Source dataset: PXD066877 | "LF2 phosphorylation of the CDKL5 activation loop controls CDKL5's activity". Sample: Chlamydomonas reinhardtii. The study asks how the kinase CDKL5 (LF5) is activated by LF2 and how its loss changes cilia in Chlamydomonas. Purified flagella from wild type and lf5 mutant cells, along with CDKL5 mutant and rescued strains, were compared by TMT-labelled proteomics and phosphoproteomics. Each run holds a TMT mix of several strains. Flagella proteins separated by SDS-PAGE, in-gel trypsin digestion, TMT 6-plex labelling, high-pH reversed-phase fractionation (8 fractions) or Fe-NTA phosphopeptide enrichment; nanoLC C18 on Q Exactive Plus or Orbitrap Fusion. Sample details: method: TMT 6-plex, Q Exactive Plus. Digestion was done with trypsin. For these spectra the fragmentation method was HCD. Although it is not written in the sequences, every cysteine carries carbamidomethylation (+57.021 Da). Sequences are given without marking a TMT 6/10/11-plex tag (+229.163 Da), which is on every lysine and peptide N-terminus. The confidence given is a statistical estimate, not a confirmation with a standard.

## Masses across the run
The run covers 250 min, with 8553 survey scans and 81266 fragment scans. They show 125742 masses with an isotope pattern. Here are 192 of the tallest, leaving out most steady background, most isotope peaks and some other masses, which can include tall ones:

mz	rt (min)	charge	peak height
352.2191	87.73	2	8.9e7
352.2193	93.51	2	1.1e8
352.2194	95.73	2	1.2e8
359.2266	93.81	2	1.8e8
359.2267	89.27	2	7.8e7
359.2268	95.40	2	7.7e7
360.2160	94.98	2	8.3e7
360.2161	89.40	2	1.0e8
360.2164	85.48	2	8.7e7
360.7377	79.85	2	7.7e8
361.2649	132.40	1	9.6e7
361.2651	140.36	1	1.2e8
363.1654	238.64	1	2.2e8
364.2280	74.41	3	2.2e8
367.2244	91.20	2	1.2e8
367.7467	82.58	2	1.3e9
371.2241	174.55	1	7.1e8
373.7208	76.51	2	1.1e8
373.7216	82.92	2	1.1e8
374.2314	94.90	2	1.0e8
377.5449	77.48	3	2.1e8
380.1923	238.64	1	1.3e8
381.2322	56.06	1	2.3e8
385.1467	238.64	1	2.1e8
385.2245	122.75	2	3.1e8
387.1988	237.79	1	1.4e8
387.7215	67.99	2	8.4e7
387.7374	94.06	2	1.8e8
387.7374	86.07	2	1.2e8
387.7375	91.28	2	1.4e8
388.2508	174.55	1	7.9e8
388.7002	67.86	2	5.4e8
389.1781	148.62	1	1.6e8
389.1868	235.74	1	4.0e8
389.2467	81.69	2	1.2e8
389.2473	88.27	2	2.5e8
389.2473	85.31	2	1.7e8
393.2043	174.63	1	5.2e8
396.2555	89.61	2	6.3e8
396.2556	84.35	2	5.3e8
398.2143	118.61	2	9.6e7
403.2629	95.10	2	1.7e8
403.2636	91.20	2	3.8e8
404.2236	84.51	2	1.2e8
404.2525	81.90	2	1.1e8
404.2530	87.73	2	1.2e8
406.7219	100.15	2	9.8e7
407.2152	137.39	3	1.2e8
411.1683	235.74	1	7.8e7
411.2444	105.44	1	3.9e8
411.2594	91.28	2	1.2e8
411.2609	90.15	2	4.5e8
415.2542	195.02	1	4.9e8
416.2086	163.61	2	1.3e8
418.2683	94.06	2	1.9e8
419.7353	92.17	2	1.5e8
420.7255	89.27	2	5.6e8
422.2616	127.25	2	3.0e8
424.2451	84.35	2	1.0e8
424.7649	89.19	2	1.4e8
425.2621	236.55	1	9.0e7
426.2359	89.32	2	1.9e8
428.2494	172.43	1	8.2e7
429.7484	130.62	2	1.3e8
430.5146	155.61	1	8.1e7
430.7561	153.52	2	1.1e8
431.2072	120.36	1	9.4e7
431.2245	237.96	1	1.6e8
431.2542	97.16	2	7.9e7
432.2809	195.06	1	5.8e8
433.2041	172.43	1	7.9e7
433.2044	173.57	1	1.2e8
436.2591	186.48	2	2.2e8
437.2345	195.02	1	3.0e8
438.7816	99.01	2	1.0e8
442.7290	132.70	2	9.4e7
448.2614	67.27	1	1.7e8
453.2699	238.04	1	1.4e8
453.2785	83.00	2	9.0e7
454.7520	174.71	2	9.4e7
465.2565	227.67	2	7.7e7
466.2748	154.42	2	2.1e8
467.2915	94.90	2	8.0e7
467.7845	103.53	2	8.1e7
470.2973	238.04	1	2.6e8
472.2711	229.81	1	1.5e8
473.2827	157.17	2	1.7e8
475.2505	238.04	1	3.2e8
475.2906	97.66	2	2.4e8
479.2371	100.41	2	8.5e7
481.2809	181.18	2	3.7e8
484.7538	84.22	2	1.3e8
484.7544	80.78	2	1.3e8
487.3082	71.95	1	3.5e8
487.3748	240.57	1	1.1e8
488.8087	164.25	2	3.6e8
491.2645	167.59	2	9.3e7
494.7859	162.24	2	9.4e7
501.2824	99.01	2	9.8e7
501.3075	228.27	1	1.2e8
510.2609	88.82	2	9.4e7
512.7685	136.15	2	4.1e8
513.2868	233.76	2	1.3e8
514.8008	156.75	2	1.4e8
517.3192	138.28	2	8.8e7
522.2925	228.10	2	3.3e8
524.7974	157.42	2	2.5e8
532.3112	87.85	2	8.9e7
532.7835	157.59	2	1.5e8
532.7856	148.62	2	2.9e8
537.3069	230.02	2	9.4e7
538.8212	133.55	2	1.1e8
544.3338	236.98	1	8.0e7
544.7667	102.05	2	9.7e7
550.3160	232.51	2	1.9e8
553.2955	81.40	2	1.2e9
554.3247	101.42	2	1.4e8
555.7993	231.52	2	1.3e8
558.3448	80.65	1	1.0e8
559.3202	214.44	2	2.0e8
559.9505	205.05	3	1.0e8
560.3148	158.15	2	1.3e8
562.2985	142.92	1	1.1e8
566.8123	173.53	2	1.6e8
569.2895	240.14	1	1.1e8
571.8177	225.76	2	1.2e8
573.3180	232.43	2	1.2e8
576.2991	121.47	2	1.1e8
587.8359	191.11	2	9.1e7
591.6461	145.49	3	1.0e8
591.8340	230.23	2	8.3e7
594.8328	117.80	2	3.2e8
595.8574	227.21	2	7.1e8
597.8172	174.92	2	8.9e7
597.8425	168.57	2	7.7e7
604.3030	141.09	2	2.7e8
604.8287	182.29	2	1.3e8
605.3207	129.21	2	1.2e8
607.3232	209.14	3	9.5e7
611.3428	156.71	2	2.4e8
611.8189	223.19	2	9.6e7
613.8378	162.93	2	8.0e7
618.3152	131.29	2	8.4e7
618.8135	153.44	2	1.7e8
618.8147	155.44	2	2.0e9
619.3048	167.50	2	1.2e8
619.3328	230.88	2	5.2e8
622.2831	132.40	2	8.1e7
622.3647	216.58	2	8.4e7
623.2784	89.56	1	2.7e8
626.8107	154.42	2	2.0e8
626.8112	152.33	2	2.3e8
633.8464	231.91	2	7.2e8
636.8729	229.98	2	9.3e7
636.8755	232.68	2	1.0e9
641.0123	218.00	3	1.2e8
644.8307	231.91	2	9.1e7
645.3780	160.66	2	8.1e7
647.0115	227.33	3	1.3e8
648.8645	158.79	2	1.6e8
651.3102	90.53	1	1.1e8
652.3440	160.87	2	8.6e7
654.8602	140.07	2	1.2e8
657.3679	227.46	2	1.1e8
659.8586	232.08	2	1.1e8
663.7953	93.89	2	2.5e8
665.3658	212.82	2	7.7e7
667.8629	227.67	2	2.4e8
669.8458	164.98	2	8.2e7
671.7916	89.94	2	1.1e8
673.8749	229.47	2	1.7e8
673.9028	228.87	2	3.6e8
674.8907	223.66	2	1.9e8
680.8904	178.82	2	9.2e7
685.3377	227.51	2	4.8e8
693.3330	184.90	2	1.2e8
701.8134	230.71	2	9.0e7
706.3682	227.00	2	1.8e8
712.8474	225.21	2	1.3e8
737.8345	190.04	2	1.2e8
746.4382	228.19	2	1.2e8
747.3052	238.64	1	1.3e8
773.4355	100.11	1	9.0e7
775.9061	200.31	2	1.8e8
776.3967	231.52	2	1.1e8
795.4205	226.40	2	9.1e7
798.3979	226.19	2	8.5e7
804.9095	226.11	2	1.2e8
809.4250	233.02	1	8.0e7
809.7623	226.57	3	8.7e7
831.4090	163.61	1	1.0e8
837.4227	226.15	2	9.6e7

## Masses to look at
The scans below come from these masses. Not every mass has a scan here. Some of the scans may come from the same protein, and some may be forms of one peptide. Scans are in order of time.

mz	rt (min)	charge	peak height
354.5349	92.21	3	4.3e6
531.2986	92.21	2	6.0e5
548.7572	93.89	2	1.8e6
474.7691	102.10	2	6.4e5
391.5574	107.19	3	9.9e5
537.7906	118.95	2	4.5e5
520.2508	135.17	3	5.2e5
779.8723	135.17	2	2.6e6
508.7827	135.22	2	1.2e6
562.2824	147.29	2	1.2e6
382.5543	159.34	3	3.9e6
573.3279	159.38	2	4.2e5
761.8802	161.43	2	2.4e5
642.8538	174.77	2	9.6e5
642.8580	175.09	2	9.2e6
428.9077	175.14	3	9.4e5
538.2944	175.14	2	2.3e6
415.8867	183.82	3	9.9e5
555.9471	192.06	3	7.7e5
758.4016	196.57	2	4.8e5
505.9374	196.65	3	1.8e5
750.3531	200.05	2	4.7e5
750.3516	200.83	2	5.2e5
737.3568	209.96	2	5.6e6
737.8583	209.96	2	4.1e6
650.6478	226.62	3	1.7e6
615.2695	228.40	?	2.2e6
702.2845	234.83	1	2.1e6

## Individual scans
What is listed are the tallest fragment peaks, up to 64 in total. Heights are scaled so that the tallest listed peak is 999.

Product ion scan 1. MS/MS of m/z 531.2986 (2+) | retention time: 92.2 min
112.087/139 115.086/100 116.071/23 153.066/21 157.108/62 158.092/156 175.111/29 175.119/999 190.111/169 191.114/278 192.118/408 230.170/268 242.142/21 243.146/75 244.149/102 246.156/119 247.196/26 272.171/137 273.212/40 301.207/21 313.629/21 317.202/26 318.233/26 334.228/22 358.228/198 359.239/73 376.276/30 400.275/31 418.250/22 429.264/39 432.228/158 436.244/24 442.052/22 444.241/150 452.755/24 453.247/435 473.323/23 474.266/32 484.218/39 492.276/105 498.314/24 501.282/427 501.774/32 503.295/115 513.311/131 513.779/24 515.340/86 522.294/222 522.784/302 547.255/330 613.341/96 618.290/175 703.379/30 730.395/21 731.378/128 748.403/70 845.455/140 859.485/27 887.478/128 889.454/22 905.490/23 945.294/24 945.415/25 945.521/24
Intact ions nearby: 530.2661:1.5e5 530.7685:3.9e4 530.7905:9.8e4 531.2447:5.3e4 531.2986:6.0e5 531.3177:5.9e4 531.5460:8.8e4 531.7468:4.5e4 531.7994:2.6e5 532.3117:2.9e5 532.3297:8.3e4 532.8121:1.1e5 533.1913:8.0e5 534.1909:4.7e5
Match: SDDALRR
Estimated confidence: likely
Source protein: IQCH-like ATP-grasp domain-containing protein (CHLRE_10g440950v5, A0A2K3DAH7), if the peptide is right
Fragment assignments:
112.087	immonium R-NH3
157.108	y1-H2O
158.092	y1-NH3
175.119	y1
230.170	whole tag
317.202	b1
432.228	b2
444.241	b6++
498.314	y4-NH3
515.340	y4
522.294	precursor-H2O++
522.784	precursor-NH3++
547.255	b3
613.341	y5-NH3
618.290	b4
703.379	a5
731.378	b5
859.485	a6
887.478	b6

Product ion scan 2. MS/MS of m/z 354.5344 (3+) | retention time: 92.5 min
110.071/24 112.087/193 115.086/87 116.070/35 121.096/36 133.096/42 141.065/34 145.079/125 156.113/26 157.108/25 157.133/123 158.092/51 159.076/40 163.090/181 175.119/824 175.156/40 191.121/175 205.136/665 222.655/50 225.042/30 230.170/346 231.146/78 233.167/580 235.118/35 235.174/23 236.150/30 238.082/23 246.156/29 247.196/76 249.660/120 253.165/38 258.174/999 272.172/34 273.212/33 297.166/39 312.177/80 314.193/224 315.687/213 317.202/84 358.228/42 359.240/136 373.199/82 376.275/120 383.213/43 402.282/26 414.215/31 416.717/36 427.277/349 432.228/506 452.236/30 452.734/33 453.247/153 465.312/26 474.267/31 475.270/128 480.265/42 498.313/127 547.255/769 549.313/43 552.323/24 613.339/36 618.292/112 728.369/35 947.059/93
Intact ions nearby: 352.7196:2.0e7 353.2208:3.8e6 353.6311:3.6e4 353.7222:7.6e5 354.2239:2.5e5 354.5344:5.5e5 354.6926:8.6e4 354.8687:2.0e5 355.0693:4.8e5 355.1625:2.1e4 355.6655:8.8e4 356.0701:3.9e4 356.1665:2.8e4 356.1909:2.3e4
Match: SDDALRR
Estimated confidence: very likely
Source protein: IQCH-like ATP-grasp domain-containing protein (CHLRE_10g440950v5, A0A2K3DAH7)
Fragment assignments:
112.087	immonium R-NH3
157.108	y1-H2O
158.092	y1-NH3
175.119	y1
222.655	y3++
230.170	whole tag
249.660	y4-NH3++
258.174	y4++
314.193	y2-NH3
315.687	y5++
317.202	b1
373.199	y6++
414.215	b2-H2O
427.277	y3-NH3
432.228	b2
498.313	y4-NH3
547.255	b3
613.339	y5-NH3
618.292	b4
728.369	y6-NH3

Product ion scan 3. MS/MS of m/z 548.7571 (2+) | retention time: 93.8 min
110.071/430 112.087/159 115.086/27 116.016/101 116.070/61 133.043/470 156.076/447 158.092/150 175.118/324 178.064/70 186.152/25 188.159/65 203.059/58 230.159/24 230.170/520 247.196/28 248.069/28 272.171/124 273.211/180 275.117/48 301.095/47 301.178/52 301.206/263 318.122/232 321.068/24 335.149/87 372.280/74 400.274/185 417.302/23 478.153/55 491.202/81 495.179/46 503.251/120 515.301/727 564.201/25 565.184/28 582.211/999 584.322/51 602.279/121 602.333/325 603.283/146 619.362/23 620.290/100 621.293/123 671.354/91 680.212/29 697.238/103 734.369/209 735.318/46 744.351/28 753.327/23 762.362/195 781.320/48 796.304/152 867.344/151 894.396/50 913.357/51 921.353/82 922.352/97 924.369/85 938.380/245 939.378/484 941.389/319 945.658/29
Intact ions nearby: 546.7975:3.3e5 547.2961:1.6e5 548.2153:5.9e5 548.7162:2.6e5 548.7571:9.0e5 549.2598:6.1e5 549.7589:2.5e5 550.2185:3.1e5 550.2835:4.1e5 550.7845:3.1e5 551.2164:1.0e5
Match: AVDSCCR
Estimated confidence: near certain
Source protein: Cyclic nucleotide-binding domain-containing protein (CHLRE_02g093850v5, A0A2K3E1G8)
Fragment assignments:
112.087	immonium R-NH3
133.043	immonium C(cam)
158.092	y1-NH3
175.118	y1
230.170	whole tag
248.069	internal SC
273.211	a1
301.206	b1
318.122	y2-NH3
321.068	internal CC
335.149	y2
372.280	a2
400.274	b2
478.153	y3-NH3
495.179	y3
515.301	b3
564.201	y4-H2O
565.184	y4-NH3
582.211	y4
584.322	b4-H2O
602.333	b4
680.212	y5-NH3
697.238	y5
734.369	a5
744.351	b5-H2O
762.362	b5
796.304	y6

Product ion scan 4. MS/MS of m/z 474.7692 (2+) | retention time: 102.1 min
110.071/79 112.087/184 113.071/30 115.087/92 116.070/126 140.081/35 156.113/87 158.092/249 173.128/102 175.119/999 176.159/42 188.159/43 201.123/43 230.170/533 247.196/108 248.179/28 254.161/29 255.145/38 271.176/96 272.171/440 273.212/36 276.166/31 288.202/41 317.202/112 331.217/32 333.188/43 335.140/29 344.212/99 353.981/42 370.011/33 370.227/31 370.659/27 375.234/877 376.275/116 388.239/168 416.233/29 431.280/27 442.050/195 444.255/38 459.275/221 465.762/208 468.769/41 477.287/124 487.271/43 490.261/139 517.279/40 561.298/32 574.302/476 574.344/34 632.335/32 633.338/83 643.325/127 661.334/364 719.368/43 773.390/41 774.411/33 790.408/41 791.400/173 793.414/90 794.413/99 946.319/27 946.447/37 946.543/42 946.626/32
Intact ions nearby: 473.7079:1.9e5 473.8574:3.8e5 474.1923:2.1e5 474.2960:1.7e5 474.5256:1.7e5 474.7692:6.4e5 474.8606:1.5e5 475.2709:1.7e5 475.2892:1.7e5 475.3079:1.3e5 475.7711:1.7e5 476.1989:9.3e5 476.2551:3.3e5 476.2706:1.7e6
Match: SAADSLR
Estimated confidence: near certain
Source protein: IQCH-like ATP-grasp domain-containing protein (CHLRE_10g440950v5, A0A2K3DAH7)
Fragment assignments:
112.087	immonium R-NH3
158.092	y1-NH3
173.128	internal SL-CO
175.119	y1
201.123	internal SL
230.170	whole tag
271.176	y2-NH3
288.202	y2
317.202	b1
370.227	b2-H2O
375.234	y3
388.239	b2
431.280	a3
459.275	b3
465.762	precursor-H2O++
490.261	y4
561.298	y5
574.302	b4
632.335	y6
633.338	a5
643.325	b5-H2O
661.334	b5
774.411	b6

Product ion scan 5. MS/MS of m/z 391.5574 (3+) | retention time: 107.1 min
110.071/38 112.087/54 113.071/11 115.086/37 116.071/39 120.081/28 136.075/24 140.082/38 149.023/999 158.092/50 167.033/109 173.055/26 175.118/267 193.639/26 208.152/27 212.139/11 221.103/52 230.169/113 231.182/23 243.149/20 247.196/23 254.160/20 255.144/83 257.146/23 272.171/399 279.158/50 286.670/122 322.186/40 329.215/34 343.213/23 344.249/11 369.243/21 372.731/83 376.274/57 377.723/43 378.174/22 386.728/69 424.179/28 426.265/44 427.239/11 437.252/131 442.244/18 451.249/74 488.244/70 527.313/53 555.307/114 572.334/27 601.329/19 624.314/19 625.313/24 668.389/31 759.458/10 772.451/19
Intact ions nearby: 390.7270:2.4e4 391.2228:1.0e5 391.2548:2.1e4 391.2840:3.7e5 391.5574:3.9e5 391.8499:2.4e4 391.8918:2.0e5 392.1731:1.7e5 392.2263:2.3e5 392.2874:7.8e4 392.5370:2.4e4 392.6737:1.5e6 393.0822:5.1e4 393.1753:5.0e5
Match: RGELSEPR
Estimated confidence: near certain
Source protein: Cyclic nucleotide-binding domain-containing protein (CHLRE_02g093850v5, A0A2K3E1G8)
Fragment assignments:
112.087	immonium R-NH3
158.092	y1-NH3
175.118	y1
193.639	b1++
230.169	whole tag
254.160	y2-H2O
255.144	y2-NH3
272.171	y2
286.670	b3++
343.213	b4++
377.723	b5-H2O++
386.728	b5++
426.265	b2-NH3
442.244	b6-H2O++
451.249	b6++
488.244	y4
555.307	b3-NH3
572.334	b3
601.329	y5
668.389	b4-NH3
772.451	b5

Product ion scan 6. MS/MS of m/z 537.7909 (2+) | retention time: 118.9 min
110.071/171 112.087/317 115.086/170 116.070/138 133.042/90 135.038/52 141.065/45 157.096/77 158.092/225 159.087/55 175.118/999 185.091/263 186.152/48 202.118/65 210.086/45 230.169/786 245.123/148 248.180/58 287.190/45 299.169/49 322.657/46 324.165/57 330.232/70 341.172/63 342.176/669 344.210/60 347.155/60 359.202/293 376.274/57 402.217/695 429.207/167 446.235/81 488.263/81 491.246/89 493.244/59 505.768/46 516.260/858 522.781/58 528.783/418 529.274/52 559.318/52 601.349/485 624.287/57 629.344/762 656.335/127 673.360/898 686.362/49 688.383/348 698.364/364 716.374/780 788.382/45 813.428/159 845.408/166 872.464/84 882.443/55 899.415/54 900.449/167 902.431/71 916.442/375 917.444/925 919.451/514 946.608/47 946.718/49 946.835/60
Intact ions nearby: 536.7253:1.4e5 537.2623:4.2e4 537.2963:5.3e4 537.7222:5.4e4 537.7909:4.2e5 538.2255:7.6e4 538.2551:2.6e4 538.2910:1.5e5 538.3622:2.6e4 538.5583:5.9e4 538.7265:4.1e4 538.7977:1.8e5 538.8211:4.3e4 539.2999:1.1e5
Match: GDNLSPSR
Estimated confidence: near certain
Source protein: Cyclic nucleotide-binding domain-containing protein (CHLRE_02g093850v5, A0A2K3E1G8)
Fragment assignments:
112.087	immonium R-NH3
157.096	internal SP-CO
158.092	y1-NH3
175.118	y1
185.091	internal SP
230.169	whole tag
245.123	y2-NH3
287.190	b1
342.176	y3-NH3
359.202	y3
402.217	b2
429.207	y4-NH3
446.235	y4
488.263	a3
516.260	b3
528.783	precursor-H2O++
529.274	precursor-NH3++
559.318	y5
601.349	a4
629.344	b4
656.335	y6-NH3
673.360	y6
688.383	a5
698.364	b5-H2O
716.374	b5
788.382	y7
813.428	b6
872.464	a7
882.443	b7-H2O
900.449	b7

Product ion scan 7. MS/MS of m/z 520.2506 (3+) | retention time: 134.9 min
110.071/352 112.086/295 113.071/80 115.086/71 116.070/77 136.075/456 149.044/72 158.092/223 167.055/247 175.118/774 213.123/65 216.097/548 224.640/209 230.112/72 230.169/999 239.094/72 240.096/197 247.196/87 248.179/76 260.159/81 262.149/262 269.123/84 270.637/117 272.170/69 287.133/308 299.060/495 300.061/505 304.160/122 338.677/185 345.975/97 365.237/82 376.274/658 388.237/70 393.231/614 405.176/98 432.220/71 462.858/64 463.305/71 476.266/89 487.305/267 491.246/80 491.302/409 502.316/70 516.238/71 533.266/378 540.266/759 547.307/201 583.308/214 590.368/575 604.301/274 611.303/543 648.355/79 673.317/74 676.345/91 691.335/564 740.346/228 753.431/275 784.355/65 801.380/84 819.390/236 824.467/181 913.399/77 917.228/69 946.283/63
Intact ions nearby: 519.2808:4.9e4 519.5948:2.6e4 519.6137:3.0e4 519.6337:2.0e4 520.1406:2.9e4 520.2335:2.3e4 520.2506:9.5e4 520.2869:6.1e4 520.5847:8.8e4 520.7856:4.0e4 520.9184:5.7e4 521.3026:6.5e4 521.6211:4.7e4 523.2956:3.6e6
Match: YM[Oxidation]AEQSATQER
Estimated confidence: near certain
Source protein: IQCH-like ATP-grasp domain-containing protein (CHLRE_10g440950v5, A0A2K3DAH7)
Fragment assignments:
112.086	immonium R-NH3
136.075	immonium Y
158.092	y1-NH3
175.118	y1
216.097	internal QS
230.112	internal TQ
230.169	whole tag
287.133	y2-NH3
304.160	y2
365.237	a1
393.231	b1
432.220	y3
476.266	b2-CH4SO
516.238	y4-NH3
533.266	y4
540.266	b2
547.307	b3-CH4SO
583.308	a3
604.301	y5
611.303	b3
673.317	y6-H2O
676.345	b4-CH4SO
691.335	y6
740.346	b4
801.380	y7-H2O
819.390	y7

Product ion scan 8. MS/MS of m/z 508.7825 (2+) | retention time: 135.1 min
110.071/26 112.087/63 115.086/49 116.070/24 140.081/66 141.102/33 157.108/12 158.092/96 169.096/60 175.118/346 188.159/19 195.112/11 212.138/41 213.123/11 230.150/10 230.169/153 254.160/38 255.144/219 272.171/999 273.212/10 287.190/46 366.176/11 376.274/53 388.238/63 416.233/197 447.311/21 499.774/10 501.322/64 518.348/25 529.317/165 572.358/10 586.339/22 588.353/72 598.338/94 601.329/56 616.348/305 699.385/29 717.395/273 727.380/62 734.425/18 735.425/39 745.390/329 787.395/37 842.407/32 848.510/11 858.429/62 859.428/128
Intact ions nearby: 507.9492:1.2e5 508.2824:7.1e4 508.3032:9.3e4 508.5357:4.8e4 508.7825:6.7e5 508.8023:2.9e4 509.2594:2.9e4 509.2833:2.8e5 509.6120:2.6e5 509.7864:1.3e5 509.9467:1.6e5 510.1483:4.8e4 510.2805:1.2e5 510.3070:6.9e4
Relative to scan 5, this peptide measures about 156.10 Da lighter. The peaks in common include that scan's y1, y2 and y5. Moved by the same mass: scan 5's b3 to 416.233 (b2 here), b5 to 616.348 (b4 here).
Match: GELSEPR
Estimated confidence: very likely
Source protein: Cyclic nucleotide-binding domain-containing protein (CHLRE_02g093850v5, A0A2K3E1G8)
Fragment assignments:
112.087	immonium R-NH3
157.108	y1-H2O
158.092	y1-NH3
175.118	y1
230.169	whole tag
254.160	y2-H2O
255.144	y2-NH3
272.171	y2
287.190	b1
388.238	a2
416.233	b2
499.774	precursor-H2O++
501.322	a3
529.317	b3
588.353	a4
598.338	b4-H2O
601.329	y5
616.348	b4
717.395	a5
727.380	b5-H2O
745.390	b5

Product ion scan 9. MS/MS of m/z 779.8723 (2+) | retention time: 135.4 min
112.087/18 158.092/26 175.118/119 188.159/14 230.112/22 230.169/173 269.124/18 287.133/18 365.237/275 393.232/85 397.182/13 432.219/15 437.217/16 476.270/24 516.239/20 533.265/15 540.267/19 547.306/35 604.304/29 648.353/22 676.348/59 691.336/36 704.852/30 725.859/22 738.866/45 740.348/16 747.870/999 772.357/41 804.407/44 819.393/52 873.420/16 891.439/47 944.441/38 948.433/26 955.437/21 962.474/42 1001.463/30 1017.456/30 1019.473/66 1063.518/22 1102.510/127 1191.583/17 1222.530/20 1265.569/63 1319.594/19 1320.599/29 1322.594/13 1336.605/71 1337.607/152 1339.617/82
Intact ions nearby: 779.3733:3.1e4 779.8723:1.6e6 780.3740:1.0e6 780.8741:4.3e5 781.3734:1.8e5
Same neutral mass as scan 7, in a different charge state and at about the same time. Recurring here: that scan's b2, b4, y1, y3, y4, y5, y6 and y7.
Match: YM[Oxidation]AEQSATQER
Estimated confidence: near certain
Source protein: IQCH-like ATP-grasp domain-containing protein (CHLRE_10g440950v5, A0A2K3DAH7)
Fragment assignments:
112.087	immonium R-NH3
158.092	y1-NH3
175.118	y1
230.169	whole tag
287.133	y2-NH3
365.237	a1
393.232	b1
432.219	y3
476.270	b2-CH4SO
516.239	y4-NH3
533.265	y4
540.267	b2
547.306	b3-CH4SO
604.304	y5
676.348	b4-CH4SO
691.336	y6
740.348	b4
747.870	precursor-CH4SO++
804.407	b5-CH4SO
819.393	y7
891.439	b6-CH4SO
948.433	y8
955.437	b6
962.474	b7-CH4SO
1001.463	y9-H2O
1019.473	y9
1063.518	b8-CH4SO
1102.510	y10-CH4SO
1191.583	b9-CH4SO

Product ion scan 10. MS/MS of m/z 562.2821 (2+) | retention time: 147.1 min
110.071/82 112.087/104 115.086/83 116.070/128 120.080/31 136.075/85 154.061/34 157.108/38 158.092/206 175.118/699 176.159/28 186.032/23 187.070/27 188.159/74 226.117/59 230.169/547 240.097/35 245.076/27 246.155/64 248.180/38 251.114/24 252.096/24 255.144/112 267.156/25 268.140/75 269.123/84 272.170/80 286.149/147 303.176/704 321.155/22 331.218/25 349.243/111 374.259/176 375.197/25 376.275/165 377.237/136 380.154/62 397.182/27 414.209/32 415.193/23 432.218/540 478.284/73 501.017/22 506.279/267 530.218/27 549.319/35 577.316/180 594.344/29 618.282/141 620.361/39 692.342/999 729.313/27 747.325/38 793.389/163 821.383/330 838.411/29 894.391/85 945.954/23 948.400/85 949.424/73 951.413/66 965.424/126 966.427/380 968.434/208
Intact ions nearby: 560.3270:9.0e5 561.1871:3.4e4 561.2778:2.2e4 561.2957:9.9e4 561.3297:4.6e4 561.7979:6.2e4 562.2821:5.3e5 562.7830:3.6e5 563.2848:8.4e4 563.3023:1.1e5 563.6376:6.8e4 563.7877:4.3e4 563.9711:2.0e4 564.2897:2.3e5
Match: FEADEQR
Estimated confidence: near certain
Source protein: IQCH-like ATP-grasp domain-containing protein (CHLRE_10g440950v5, A0A2K3DAH7)
Fragment assignments:
112.087	immonium R-NH3
120.080	immonium F
157.108	y1-H2O
158.092	y1-NH3
175.118	y1
187.070	internal AD
230.169	whole tag
245.076	internal DE
286.149	y2-NH3
303.176	y2
349.243	a1
377.237	b1
414.209	y3-H2O
415.193	y3-NH3
432.218	y3
478.284	a2
506.279	b2
530.218	y4-NH3
549.319	a3
577.316	b3
618.282	y5
692.342	b4
729.313	y6-H2O
747.325	y6
793.389	a5
821.383	b5

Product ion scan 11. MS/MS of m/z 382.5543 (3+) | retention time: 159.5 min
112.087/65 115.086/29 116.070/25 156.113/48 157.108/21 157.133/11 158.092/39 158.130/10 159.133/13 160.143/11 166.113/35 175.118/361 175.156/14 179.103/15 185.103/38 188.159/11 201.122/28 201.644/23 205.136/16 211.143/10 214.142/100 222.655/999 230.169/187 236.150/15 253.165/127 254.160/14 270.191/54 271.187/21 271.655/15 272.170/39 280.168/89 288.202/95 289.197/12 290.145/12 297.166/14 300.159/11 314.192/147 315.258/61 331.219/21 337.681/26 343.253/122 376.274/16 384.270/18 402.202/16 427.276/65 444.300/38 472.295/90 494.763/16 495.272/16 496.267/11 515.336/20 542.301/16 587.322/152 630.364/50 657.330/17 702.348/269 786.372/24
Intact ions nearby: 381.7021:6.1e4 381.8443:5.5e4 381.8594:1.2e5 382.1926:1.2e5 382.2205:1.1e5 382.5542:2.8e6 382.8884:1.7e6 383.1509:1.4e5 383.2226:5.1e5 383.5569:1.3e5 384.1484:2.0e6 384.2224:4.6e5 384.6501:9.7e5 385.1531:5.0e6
Match: LEDDIRR
Estimated confidence: near certain
Source protein: IQCH-like ATP-grasp domain-containing protein (CHLRE_10g440950v5, A0A2K3DAH7)
Fragment assignments:
112.087	immonium R-NH3
157.108	y1-H2O
158.092	y1-NH3
166.113	y2++
175.118	y1
214.142	y3-NH3++
222.655	y3++
230.169	whole tag
270.191	internal IR
271.655	y4-NH3++
280.168	y4++
314.192	y2-NH3
315.258	a1
331.219	y2
337.681	y5++
343.253	b1
402.202	y6++
427.276	y3-NH3
444.300	y3
472.295	b2
542.301	y4-NH3
587.322	b3
657.330	y5-NH3
702.348	b4
786.372	y6-NH3

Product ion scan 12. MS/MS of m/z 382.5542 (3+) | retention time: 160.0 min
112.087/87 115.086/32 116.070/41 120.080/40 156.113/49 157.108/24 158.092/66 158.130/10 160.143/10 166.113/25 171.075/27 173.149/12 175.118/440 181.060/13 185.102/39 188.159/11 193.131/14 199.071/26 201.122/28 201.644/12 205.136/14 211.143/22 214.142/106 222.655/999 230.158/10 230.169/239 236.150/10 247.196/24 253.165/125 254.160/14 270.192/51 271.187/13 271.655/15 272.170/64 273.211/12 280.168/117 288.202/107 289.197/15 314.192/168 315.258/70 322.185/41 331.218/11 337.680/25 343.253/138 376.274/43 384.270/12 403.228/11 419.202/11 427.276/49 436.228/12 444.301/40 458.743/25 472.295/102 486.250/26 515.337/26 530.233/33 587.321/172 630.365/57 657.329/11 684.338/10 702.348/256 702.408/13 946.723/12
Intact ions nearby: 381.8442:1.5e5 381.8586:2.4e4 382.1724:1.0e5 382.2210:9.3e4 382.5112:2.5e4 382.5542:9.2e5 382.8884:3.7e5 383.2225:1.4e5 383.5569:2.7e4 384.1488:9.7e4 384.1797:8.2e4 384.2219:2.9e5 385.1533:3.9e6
The same precursor as scan 11. The peaks in common include scan 11's b4, y1, y2, y2++, y3, y3++, y4++ and y5++.
Match: LEDDIRR
Estimated confidence: near certain
Source protein: IQCH-like ATP-grasp domain-containing protein (CHLRE_10g440950v5, A0A2K3DAH7)
Fragment assignments:
112.087	immonium R-NH3
157.108	y1-H2O
158.092	y1-NH3
166.113	y2++
175.118	y1
214.142	y3-NH3++
222.655	y3++
230.169	whole tag
270.192	internal IR
271.655	y4-NH3++
280.168	y4++
314.192	y2-NH3
315.258	a1
331.218	y2
337.680	y5++
343.253	b1
427.276	y3-NH3
444.301	y3
472.295	b2
587.321	b3
657.329	y5-NH3
684.338	b4-H2O
702.348	b4

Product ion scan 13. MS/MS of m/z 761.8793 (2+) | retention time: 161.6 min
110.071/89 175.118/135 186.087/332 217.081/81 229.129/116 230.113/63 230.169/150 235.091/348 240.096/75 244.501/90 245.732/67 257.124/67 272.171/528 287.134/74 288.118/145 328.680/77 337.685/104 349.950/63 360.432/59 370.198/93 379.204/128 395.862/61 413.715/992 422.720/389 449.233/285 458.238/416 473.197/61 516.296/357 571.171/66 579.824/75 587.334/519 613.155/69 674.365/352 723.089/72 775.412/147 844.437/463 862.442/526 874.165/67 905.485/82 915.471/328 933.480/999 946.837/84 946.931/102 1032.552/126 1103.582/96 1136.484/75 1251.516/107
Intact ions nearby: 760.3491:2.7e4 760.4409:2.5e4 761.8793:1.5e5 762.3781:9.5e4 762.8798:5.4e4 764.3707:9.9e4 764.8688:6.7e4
Match: GGTAASTSAVAGGATD
Estimated confidence: near certain
Source protein: IQCH-like ATP-grasp domain-containing protein (CHLRE_10g440950v5, A0A2K3DAH7)
Fragment assignments:
186.087	internal AGG
217.081	y2-H2O
230.113	internal GTA
230.169	whole tag
235.091	y2
257.124	internal AGGA
287.134	internal GGAT
288.118	y3-H2O
473.197	y6-H2O
516.296	b4
587.334	b5
674.365	b6
775.412	b7
844.437	b8-H2O
862.442	b8
905.485	a9
915.471	b9-H2O
933.480	b9
1032.552	b10
1103.582	b11

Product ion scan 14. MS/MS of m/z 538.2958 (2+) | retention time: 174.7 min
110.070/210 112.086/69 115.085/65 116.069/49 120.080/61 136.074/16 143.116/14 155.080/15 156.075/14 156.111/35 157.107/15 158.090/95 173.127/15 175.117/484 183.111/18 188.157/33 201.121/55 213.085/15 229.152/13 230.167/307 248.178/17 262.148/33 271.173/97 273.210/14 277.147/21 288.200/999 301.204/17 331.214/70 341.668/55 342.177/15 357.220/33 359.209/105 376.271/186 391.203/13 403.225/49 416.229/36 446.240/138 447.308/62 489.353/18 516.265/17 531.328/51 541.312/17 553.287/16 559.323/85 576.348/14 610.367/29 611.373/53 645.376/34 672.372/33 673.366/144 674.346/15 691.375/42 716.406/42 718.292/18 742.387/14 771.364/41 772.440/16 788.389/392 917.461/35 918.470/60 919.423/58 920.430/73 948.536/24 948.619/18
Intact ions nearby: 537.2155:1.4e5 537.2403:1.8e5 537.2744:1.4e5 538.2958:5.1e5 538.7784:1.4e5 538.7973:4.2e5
Match: GDNLSPSR with an M+1 precursor
Estimated confidence: very likely
Source protein: Cyclic nucleotide-binding domain-containing protein (CHLRE_02g093850v5, A0A2K3E1G8)
Fragment assignments:
112.086	immonium R-NH3
158.090	y1-NH3
175.117	y1
262.148	y2
342.177	y3-NH3
359.209	y3
446.240	y4
516.265	b3
541.312	y5-H2O
559.323	y5
673.366	y6
771.364	y7-NH3
788.389	y7

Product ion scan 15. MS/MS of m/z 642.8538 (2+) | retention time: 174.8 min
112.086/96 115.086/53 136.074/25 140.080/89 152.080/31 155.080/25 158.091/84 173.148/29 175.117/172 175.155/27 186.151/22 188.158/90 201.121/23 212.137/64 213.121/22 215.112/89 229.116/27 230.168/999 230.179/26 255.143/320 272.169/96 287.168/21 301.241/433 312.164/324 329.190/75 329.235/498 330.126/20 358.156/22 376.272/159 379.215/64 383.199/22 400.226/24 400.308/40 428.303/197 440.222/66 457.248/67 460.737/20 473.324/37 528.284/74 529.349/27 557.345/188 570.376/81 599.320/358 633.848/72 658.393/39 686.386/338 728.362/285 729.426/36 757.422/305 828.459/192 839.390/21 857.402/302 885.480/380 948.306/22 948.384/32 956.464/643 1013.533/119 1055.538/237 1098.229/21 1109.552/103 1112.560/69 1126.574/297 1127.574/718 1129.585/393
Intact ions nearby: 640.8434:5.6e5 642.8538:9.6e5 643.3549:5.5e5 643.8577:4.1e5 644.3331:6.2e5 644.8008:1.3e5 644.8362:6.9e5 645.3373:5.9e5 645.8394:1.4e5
Match: VVEEAAGAGPR
Estimated confidence: very likely
Source protein: IQCH-like ATP-grasp domain-containing protein (CHLRE_10g440950v5, A0A2K3DAH7)
Fragment assignments:
112.086	immonium R-NH3
155.080	internal GP
158.091	y1-NH3
175.117	y1
201.121	internal VE-CO
229.116	internal VE
230.168	whole tag
255.143	y2-NH3
272.169	y2
301.241	a1
312.164	y3-NH3
329.190	y3
329.235	b1
330.126	internal EEA
358.156	internal VEE
383.199	y4-NH3
400.226	y4
400.308	a2
428.303	b2
440.222	y5-NH3
457.248	y5
528.284	y6
529.349	a3
557.345	b3
599.320	y7
633.848	precursor-H2O++
658.393	a4
686.386	b4
728.362	y8
729.426	a5
757.422	b5
828.459	b6
839.390	y9-H2O
857.402	y9
885.480	b7
956.464	y10
1013.533	b9

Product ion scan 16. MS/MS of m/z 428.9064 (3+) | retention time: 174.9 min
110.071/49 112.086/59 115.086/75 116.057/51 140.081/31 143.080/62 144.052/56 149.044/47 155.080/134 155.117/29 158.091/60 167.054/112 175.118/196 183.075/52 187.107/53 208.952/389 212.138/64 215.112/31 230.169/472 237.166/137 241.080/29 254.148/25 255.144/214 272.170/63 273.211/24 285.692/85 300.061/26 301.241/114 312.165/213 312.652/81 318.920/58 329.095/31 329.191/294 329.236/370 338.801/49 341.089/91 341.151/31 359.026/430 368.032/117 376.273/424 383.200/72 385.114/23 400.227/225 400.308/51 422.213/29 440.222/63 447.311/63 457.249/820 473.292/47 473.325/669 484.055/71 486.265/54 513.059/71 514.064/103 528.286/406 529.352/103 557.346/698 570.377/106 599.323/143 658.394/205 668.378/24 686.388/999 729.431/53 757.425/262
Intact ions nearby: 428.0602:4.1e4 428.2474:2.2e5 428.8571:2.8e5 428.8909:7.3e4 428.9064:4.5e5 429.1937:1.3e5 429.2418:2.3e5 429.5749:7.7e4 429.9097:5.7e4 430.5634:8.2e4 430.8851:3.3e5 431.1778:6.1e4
The same neutral mass as scan 15, in a different charge state and at about the same time. The peaks in common include scan 15's b5, y1, y2, y3, y4, y5, y6 and y7.
Match: VVEEAAGAGPR
Estimated confidence: very likely
Source protein: IQCH-like ATP-grasp domain-containing protein (CHLRE_10g440950v5, A0A2K3DAH7)
Fragment assignments:
112.086	immonium R-NH3
115.086	internal AA-CO
143.080	internal AA
155.080	internal GP
158.091	y1-NH3
175.118	y1
230.169	whole tag
255.144	y2-NH3
272.170	y2
301.241	a1
312.165	y3-NH3
329.191	y3
329.236	b1
383.200	y4-NH3
400.227	y4
400.308	a2
440.222	y5-NH3
457.249	y5
528.286	y6
529.352	a3
557.346	b3
599.323	y7
658.394	a4
668.378	b4-H2O
686.388	b4
729.431	a5
757.425	b5

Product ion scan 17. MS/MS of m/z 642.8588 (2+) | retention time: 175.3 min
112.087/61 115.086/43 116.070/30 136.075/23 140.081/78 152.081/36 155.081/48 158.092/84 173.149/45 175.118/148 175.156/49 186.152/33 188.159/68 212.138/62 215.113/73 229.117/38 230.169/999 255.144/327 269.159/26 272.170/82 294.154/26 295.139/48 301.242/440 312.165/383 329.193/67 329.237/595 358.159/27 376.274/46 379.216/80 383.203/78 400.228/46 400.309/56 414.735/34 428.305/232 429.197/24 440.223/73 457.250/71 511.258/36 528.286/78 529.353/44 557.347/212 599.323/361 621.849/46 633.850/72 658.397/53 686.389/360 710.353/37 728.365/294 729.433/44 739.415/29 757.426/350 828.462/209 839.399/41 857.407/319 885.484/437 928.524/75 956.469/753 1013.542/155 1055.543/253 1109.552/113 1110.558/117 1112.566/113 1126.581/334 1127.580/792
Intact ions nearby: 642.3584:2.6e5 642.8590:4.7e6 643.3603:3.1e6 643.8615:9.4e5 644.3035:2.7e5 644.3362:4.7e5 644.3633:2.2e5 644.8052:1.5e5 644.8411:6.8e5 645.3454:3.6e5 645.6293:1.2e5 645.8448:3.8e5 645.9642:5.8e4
The same neutral mass as scan 16, in a different charge state and at about the same time. The peaks in common include scan 16's b5, y1, y2, y3, y4, y5, y6 and y7.
Match: VVEEAAGAGPR
Estimated confidence: near certain
Source protein: IQCH-like ATP-grasp domain-containing protein (CHLRE_10g440950v5, A0A2K3DAH7)
Fragment assignments:
112.087	immonium R-NH3
155.081	internal GP
158.092	y1-NH3
175.118	y1
229.117	internal VE
230.169	whole tag
255.144	y2-NH3
272.170	y2
301.242	a1
312.165	y3-NH3
329.193	y3
329.237	b1
358.159	internal VEE
383.203	y4-NH3
400.228	y4
400.309	a2
428.305	b2
429.197	internal VEEA
440.223	y5-NH3
457.250	y5
511.258	y6-NH3
528.286	y6
529.353	a3
557.347	b3
599.323	y7
633.850	precursor-H2O++
658.397	a4
686.389	b4
710.353	y8-H2O
728.365	y8
729.433	a5
739.415	b5-H2O
757.426	b5
828.462	b6
839.399	y9-H2O
857.407	y9
885.484	b7
956.469	y10
1013.542	b9

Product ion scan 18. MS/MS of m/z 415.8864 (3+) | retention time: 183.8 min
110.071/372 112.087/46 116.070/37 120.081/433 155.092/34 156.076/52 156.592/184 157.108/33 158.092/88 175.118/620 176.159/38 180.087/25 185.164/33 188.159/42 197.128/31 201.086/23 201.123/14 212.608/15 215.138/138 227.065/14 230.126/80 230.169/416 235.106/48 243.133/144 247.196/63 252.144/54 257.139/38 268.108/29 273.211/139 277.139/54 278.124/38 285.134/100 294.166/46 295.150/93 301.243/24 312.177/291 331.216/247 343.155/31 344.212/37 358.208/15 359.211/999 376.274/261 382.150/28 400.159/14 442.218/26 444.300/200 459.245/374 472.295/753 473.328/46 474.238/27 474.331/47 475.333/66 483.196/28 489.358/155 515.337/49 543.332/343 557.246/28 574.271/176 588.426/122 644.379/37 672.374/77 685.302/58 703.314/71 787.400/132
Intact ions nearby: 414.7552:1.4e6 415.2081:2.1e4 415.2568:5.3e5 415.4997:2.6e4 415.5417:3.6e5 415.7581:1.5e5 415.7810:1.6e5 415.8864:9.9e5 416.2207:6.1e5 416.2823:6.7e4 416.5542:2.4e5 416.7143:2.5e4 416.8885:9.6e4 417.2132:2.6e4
Match: ELAEDFHR
Estimated confidence: near certain
Source protein: ubiquitinyl hydrolase 1 (CHLRE_07g336200v5, A0A2K3DKA3)
Fragment assignments:
110.071	immonium H
112.087	immonium R-NH3
120.081	immonium F
156.592	y2++
157.108	y1-H2O
158.092	y1-NH3
175.118	y1
201.086	internal AE
230.126	y3++
230.169	whole tag
257.139	internal FH-CO
285.134	internal FH
294.166	y2-H2O
295.150	y2-NH3
312.177	y2
331.216	a1
343.155	y5-H2O++
359.211	b1
400.159	internal DFH
442.218	y3-NH3
444.300	a2
459.245	y3
472.295	b2
515.337	a3
543.332	b3
557.246	y4-NH3
574.271	y4
644.379	a4
672.374	b4
685.302	y5-H2O
703.314	y5
787.400	b5

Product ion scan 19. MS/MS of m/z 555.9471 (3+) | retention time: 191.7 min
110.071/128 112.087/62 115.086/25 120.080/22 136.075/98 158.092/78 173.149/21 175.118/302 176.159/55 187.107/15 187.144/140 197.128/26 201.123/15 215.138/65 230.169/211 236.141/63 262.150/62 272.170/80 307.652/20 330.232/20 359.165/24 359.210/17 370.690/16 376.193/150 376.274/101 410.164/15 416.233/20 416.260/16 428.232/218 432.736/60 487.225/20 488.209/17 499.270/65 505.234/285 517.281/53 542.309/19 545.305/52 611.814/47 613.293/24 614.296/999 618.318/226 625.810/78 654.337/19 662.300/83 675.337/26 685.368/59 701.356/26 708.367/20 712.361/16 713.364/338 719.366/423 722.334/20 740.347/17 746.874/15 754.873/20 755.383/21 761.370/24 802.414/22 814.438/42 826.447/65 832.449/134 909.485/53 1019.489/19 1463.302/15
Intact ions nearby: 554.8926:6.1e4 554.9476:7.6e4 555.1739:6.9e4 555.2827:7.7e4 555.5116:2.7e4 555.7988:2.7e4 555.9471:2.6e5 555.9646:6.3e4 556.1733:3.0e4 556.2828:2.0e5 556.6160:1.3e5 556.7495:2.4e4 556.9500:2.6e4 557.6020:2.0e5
Match: no confident match

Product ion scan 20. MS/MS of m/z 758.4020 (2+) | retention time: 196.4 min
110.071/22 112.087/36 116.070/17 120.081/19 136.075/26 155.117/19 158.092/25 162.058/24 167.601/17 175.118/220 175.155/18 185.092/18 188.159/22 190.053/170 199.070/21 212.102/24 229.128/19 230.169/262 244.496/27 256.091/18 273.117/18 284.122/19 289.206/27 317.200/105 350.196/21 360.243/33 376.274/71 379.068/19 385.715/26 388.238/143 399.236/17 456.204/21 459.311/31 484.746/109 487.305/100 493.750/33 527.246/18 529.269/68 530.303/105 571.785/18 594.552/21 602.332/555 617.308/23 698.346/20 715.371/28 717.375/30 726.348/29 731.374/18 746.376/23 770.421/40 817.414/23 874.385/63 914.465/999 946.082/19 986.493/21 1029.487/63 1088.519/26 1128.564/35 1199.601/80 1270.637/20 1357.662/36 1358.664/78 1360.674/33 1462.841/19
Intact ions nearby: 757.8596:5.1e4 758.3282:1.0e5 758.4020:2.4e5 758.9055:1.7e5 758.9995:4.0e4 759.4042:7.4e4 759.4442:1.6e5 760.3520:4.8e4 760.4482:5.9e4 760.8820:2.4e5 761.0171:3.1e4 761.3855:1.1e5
Match: SAVDPASEAAAAAR
Estimated confidence: near certain
Source protein: Cyclic nucleotide-binding domain-containing protein (CHLRE_02g093850v5, A0A2K3E1G8)
Fragment assignments:
112.087	immonium R-NH3
158.092	y1-NH3
175.118	y1
229.128	y2-NH3
230.169	whole tag
284.122	internal DPA
289.206	a1
317.200	b1
360.243	a2
388.238	b2
456.204	internal PASEA
459.311	a3
487.305	b3
527.246	internal PASEAA
530.303	y6
602.332	b4
746.376	y8
770.421	b6
817.414	y9
914.465	y10
986.493	b8
1029.487	y11
1128.564	b10
1199.601	b11
1270.637	b12

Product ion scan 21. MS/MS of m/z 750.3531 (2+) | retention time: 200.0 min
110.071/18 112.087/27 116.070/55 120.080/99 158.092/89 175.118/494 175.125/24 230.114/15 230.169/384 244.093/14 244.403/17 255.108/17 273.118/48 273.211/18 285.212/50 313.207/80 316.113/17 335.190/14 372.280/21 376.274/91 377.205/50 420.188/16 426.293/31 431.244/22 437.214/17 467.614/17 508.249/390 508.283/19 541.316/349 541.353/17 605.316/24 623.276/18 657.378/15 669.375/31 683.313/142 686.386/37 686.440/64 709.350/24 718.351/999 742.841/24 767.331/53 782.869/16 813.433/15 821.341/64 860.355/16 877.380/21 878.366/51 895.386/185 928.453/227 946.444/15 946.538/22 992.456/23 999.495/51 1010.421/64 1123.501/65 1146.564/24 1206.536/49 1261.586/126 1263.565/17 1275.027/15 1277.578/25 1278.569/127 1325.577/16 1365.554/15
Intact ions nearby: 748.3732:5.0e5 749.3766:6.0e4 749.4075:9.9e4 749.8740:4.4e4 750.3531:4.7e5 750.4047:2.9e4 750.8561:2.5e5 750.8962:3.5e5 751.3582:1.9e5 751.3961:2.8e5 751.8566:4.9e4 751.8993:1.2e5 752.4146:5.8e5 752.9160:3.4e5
Match: M[Oxidation]LDQGSDAFDR
Estimated confidence: near certain
Source protein: Cyclic nucleotide-binding domain-containing protein (CHLRE_02g093850v5, A0A2K3E1G8)
Fragment assignments:
112.087	immonium R-NH3
120.080	immonium F
158.092	y1-NH3
175.118	y1
230.169	whole tag
273.118	y2-NH3
377.205	b1
420.188	y3-NH3
426.293	b2-CH4SO
437.214	y3
508.249	y4
541.316	b3-CH4SO
605.316	b3
623.276	y5
669.375	b4-CH4SO
718.351	precursor-CH4SO++
767.331	y7
813.433	b6-CH4SO
877.380	y8-H2O
878.366	y8-NH3
895.386	y8
928.453	b7-CH4SO
992.456	b7
999.495	b8-CH4SO
1010.421	y9
1123.501	y10
1146.564	b9-CH4SO
1261.586	b10-CH4SO
1325.577	b10

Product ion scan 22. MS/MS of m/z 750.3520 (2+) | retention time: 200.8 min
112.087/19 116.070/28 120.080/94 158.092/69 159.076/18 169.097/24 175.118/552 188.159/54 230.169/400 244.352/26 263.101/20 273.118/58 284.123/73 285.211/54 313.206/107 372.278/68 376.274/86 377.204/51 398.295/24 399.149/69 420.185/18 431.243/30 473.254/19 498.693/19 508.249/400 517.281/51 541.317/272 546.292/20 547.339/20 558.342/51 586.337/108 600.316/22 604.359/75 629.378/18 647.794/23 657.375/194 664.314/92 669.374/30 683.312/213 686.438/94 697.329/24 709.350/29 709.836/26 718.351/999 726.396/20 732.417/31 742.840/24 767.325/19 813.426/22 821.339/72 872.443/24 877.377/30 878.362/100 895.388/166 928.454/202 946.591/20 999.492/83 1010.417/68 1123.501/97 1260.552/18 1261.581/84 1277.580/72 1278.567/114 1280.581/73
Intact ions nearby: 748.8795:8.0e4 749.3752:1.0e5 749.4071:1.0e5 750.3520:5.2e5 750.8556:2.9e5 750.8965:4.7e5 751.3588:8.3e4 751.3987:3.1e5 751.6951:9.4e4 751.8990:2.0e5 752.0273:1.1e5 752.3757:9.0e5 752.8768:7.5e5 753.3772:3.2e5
The same precursor as scan 21. Recurring here: that scan's b1, y1, y4, y7, y8, y9 and y10.
Match: M[Oxidation]LDQGSDAFDR
Estimated confidence: near certain
Source protein: Cyclic nucleotide-binding domain-containing protein (CHLRE_02g093850v5, A0A2K3E1G8)
Fragment assignments:
112.087	immonium R-NH3
120.080	immonium F
158.092	y1-NH3
175.118	y1
230.169	whole tag
273.118	y2-NH3
377.204	b1
420.185	y3-NH3
508.249	y4
541.317	b3-CH4SO
669.374	b4-CH4SO
718.351	precursor-CH4SO++
726.396	b5-CH4SO
767.325	y7
813.426	b6-CH4SO
877.377	y8-H2O
878.362	y8-NH3
895.388	y8
928.454	b7-CH4SO
999.492	b8-CH4SO
1010.417	y9
1123.501	y10
1261.581	b10-CH4SO

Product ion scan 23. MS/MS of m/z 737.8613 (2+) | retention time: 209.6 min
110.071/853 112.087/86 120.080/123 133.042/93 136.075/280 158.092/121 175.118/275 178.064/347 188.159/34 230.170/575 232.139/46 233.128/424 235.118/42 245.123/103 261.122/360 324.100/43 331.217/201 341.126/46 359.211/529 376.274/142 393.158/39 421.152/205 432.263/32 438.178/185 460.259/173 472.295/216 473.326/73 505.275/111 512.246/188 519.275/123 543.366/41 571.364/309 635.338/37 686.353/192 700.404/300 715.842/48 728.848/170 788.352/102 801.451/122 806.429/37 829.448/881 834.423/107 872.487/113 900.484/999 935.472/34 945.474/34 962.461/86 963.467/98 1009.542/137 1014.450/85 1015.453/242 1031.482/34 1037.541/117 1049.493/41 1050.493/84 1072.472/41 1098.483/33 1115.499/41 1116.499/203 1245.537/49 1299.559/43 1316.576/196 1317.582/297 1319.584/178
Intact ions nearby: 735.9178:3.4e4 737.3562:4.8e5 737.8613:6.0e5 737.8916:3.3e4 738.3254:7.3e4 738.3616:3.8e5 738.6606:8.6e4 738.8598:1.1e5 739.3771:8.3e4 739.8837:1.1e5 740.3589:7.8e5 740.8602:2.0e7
Match: ETPEFESYSR with an M+1 precursor
Estimated confidence: near certain
Source protein: IQCH-like ATP-grasp domain-containing protein (CHLRE_10g440950v5, A0A2K3DAH7)
Fragment assignments:
112.087	immonium R-NH3
120.080	immonium F
136.075	immonium Y
158.092	y1-NH3
175.118	y1
230.170	whole tag
245.123	y2-NH3
331.217	a1
359.211	b1
432.263	a2
460.259	b2
512.246	y4
686.353	b4
728.848	precursor-NH3++
788.352	y6
962.461	b6
963.467	b6 isotope
1014.450	y8
1015.453	y8 isotope
1031.482	b7-H2O
1049.493	b7
1050.493	b7 isotope
1115.499	y9
1116.499	y9 isotope

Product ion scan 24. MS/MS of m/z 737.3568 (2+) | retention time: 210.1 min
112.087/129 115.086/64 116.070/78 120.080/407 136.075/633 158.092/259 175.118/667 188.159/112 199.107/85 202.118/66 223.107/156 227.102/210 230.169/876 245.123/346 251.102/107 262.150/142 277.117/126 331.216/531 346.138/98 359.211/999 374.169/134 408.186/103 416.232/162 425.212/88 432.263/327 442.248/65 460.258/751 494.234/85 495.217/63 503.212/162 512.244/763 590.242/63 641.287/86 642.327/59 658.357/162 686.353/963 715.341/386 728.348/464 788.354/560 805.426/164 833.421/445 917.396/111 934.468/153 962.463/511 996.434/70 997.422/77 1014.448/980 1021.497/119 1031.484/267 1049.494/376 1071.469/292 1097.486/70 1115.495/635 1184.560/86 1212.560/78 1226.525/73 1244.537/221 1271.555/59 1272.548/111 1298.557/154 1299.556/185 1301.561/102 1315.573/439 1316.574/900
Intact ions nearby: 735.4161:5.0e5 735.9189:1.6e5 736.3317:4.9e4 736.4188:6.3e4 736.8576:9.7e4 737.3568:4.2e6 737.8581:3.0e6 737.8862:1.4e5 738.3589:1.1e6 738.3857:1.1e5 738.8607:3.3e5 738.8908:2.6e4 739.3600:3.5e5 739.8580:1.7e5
Match: ETPEFESYSR
Estimated confidence: near certain
Source protein: IQCH-like ATP-grasp domain-containing protein (CHLRE_10g440950v5, A0A2K3DAH7)
Fragment assignments:
112.087	immonium R-NH3
120.080	immonium F
136.075	immonium Y
158.092	y1-NH3
175.118	y1
199.107	internal TP
223.107	internal SY-CO
227.102	internal PE
230.169	whole tag
245.123	y2-NH3
251.102	internal SY
262.150	y2
277.117	internal EF
331.216	a1
359.211	b1
374.169	internal PEF
408.186	y3-NH3
425.212	y3
432.263	a2
442.248	b2-H2O
460.258	b2
494.234	y4-H2O
495.217	y4-NH3
503.212	internal PEFE
512.244	y4
590.242	internal PEFES
641.287	y5
658.357	a4
686.353	b4
728.348	precursor-H2O++
788.354	y6
805.426	a5
833.421	b5
917.396	y7
934.468	a6
962.463	b6
996.434	y8-H2O
997.422	y8-NH3
1014.448	y8
1021.497	a7
1031.484	b7-H2O
1049.494	b7
1097.486	y9-H2O
1115.495	y9
1184.560	a8
1212.560	b8

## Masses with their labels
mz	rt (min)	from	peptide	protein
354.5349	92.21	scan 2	SDDALRR	IQCH-like ATP-grasp domain-containing protein (A0A2K3DAH7)
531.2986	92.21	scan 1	SDDALRR (uncertain)	IQCH-like ATP-grasp domain-containing protein (A0A2K3DAH7), if the peptide is right
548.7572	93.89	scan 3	AVDSCCR	Cyclic nucleotide-binding domain-containing protein (A0A2K3E1G8)
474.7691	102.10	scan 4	SAADSLR	IQCH-like ATP-grasp domain-containing protein (A0A2K3DAH7)
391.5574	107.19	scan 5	RGELSEPR	Cyclic nucleotide-binding domain-containing protein (A0A2K3E1G8)
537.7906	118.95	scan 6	GDNLSPSR	Cyclic nucleotide-binding domain-containing protein (A0A2K3E1G8)
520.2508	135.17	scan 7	YM[Oxidation]AEQSATQER	IQCH-like ATP-grasp domain-containing protein (A0A2K3DAH7)
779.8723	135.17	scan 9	YM[Oxidation]AEQSATQER	IQCH-like ATP-grasp domain-containing protein (A0A2K3DAH7)
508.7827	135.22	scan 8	GELSEPR	Cyclic nucleotide-binding domain-containing protein (A0A2K3E1G8)
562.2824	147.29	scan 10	FEADEQR	IQCH-like ATP-grasp domain-containing protein (A0A2K3DAH7)
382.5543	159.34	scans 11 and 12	LEDDIRR	IQCH-like ATP-grasp domain-containing protein (A0A2K3DAH7)
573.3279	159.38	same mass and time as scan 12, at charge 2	LEDDIRR	IQCH-like ATP-grasp domain-containing protein (A0A2K3DAH7)
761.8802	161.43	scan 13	GGTAASTSAVAGGATD	IQCH-like ATP-grasp domain-containing protein (A0A2K3DAH7)
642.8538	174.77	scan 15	VVEEAAGAGPR	IQCH-like ATP-grasp domain-containing protein (A0A2K3DAH7)
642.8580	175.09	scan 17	VVEEAAGAGPR	IQCH-like ATP-grasp domain-containing protein (A0A2K3DAH7)
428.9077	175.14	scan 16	VVEEAAGAGPR	IQCH-like ATP-grasp domain-containing protein (A0A2K3DAH7)
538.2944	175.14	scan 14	GDNLSPSR with an M+1 precursor	Cyclic nucleotide-binding domain-containing protein (A0A2K3E1G8)
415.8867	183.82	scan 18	ELAEDFHR	ubiquitinyl hydrolase 1 (A0A2K3DKA3)
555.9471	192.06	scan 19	unlabelled	-
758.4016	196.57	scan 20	SAVDPASEAAAAAR	Cyclic nucleotide-binding domain-containing protein (A0A2K3E1G8)
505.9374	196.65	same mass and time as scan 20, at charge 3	SAVDPASEAAAAAR	Cyclic nucleotide-binding domain-containing protein (A0A2K3E1G8)
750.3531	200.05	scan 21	M[Oxidation]LDQGSDAFDR	Cyclic nucleotide-binding domain-containing protein (A0A2K3E1G8)
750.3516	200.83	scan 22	M[Oxidation]LDQGSDAFDR	Cyclic nucleotide-binding domain-containing protein (A0A2K3E1G8)
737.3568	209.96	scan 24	ETPEFESYSR	IQCH-like ATP-grasp domain-containing protein (A0A2K3DAH7)
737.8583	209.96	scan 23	ETPEFESYSR with an M+1 precursor	IQCH-like ATP-grasp domain-containing protein (A0A2K3DAH7)
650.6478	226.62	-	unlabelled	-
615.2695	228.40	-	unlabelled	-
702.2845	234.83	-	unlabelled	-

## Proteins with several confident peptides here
- Scans 2, 4, 7, 9, 10, 11, 12, 13, 15, 16, 17, 23 and 24: 8 peptides of IQCH-like ATP-grasp domain-containing protein (CHLRE_10g440950v5, A0A2K3DAH7). These scans cover residues 46-52, 334-343, 682-688, 709-724, 817-823, 872-889 and 1251-1261 of its 1277 residues. Scan 1 may belong here too.
- Scans 3, 5, 6, 8, 14, 20, 21 and 22: 6 peptides of Cyclic nucleotide-binding domain-containing protein (CHLRE_02g093850v5, A0A2K3E1G8). These scans cover residues 1-11, 373-379, 638-645, 1483-1490 and 1582-1595 of its 2431 residues.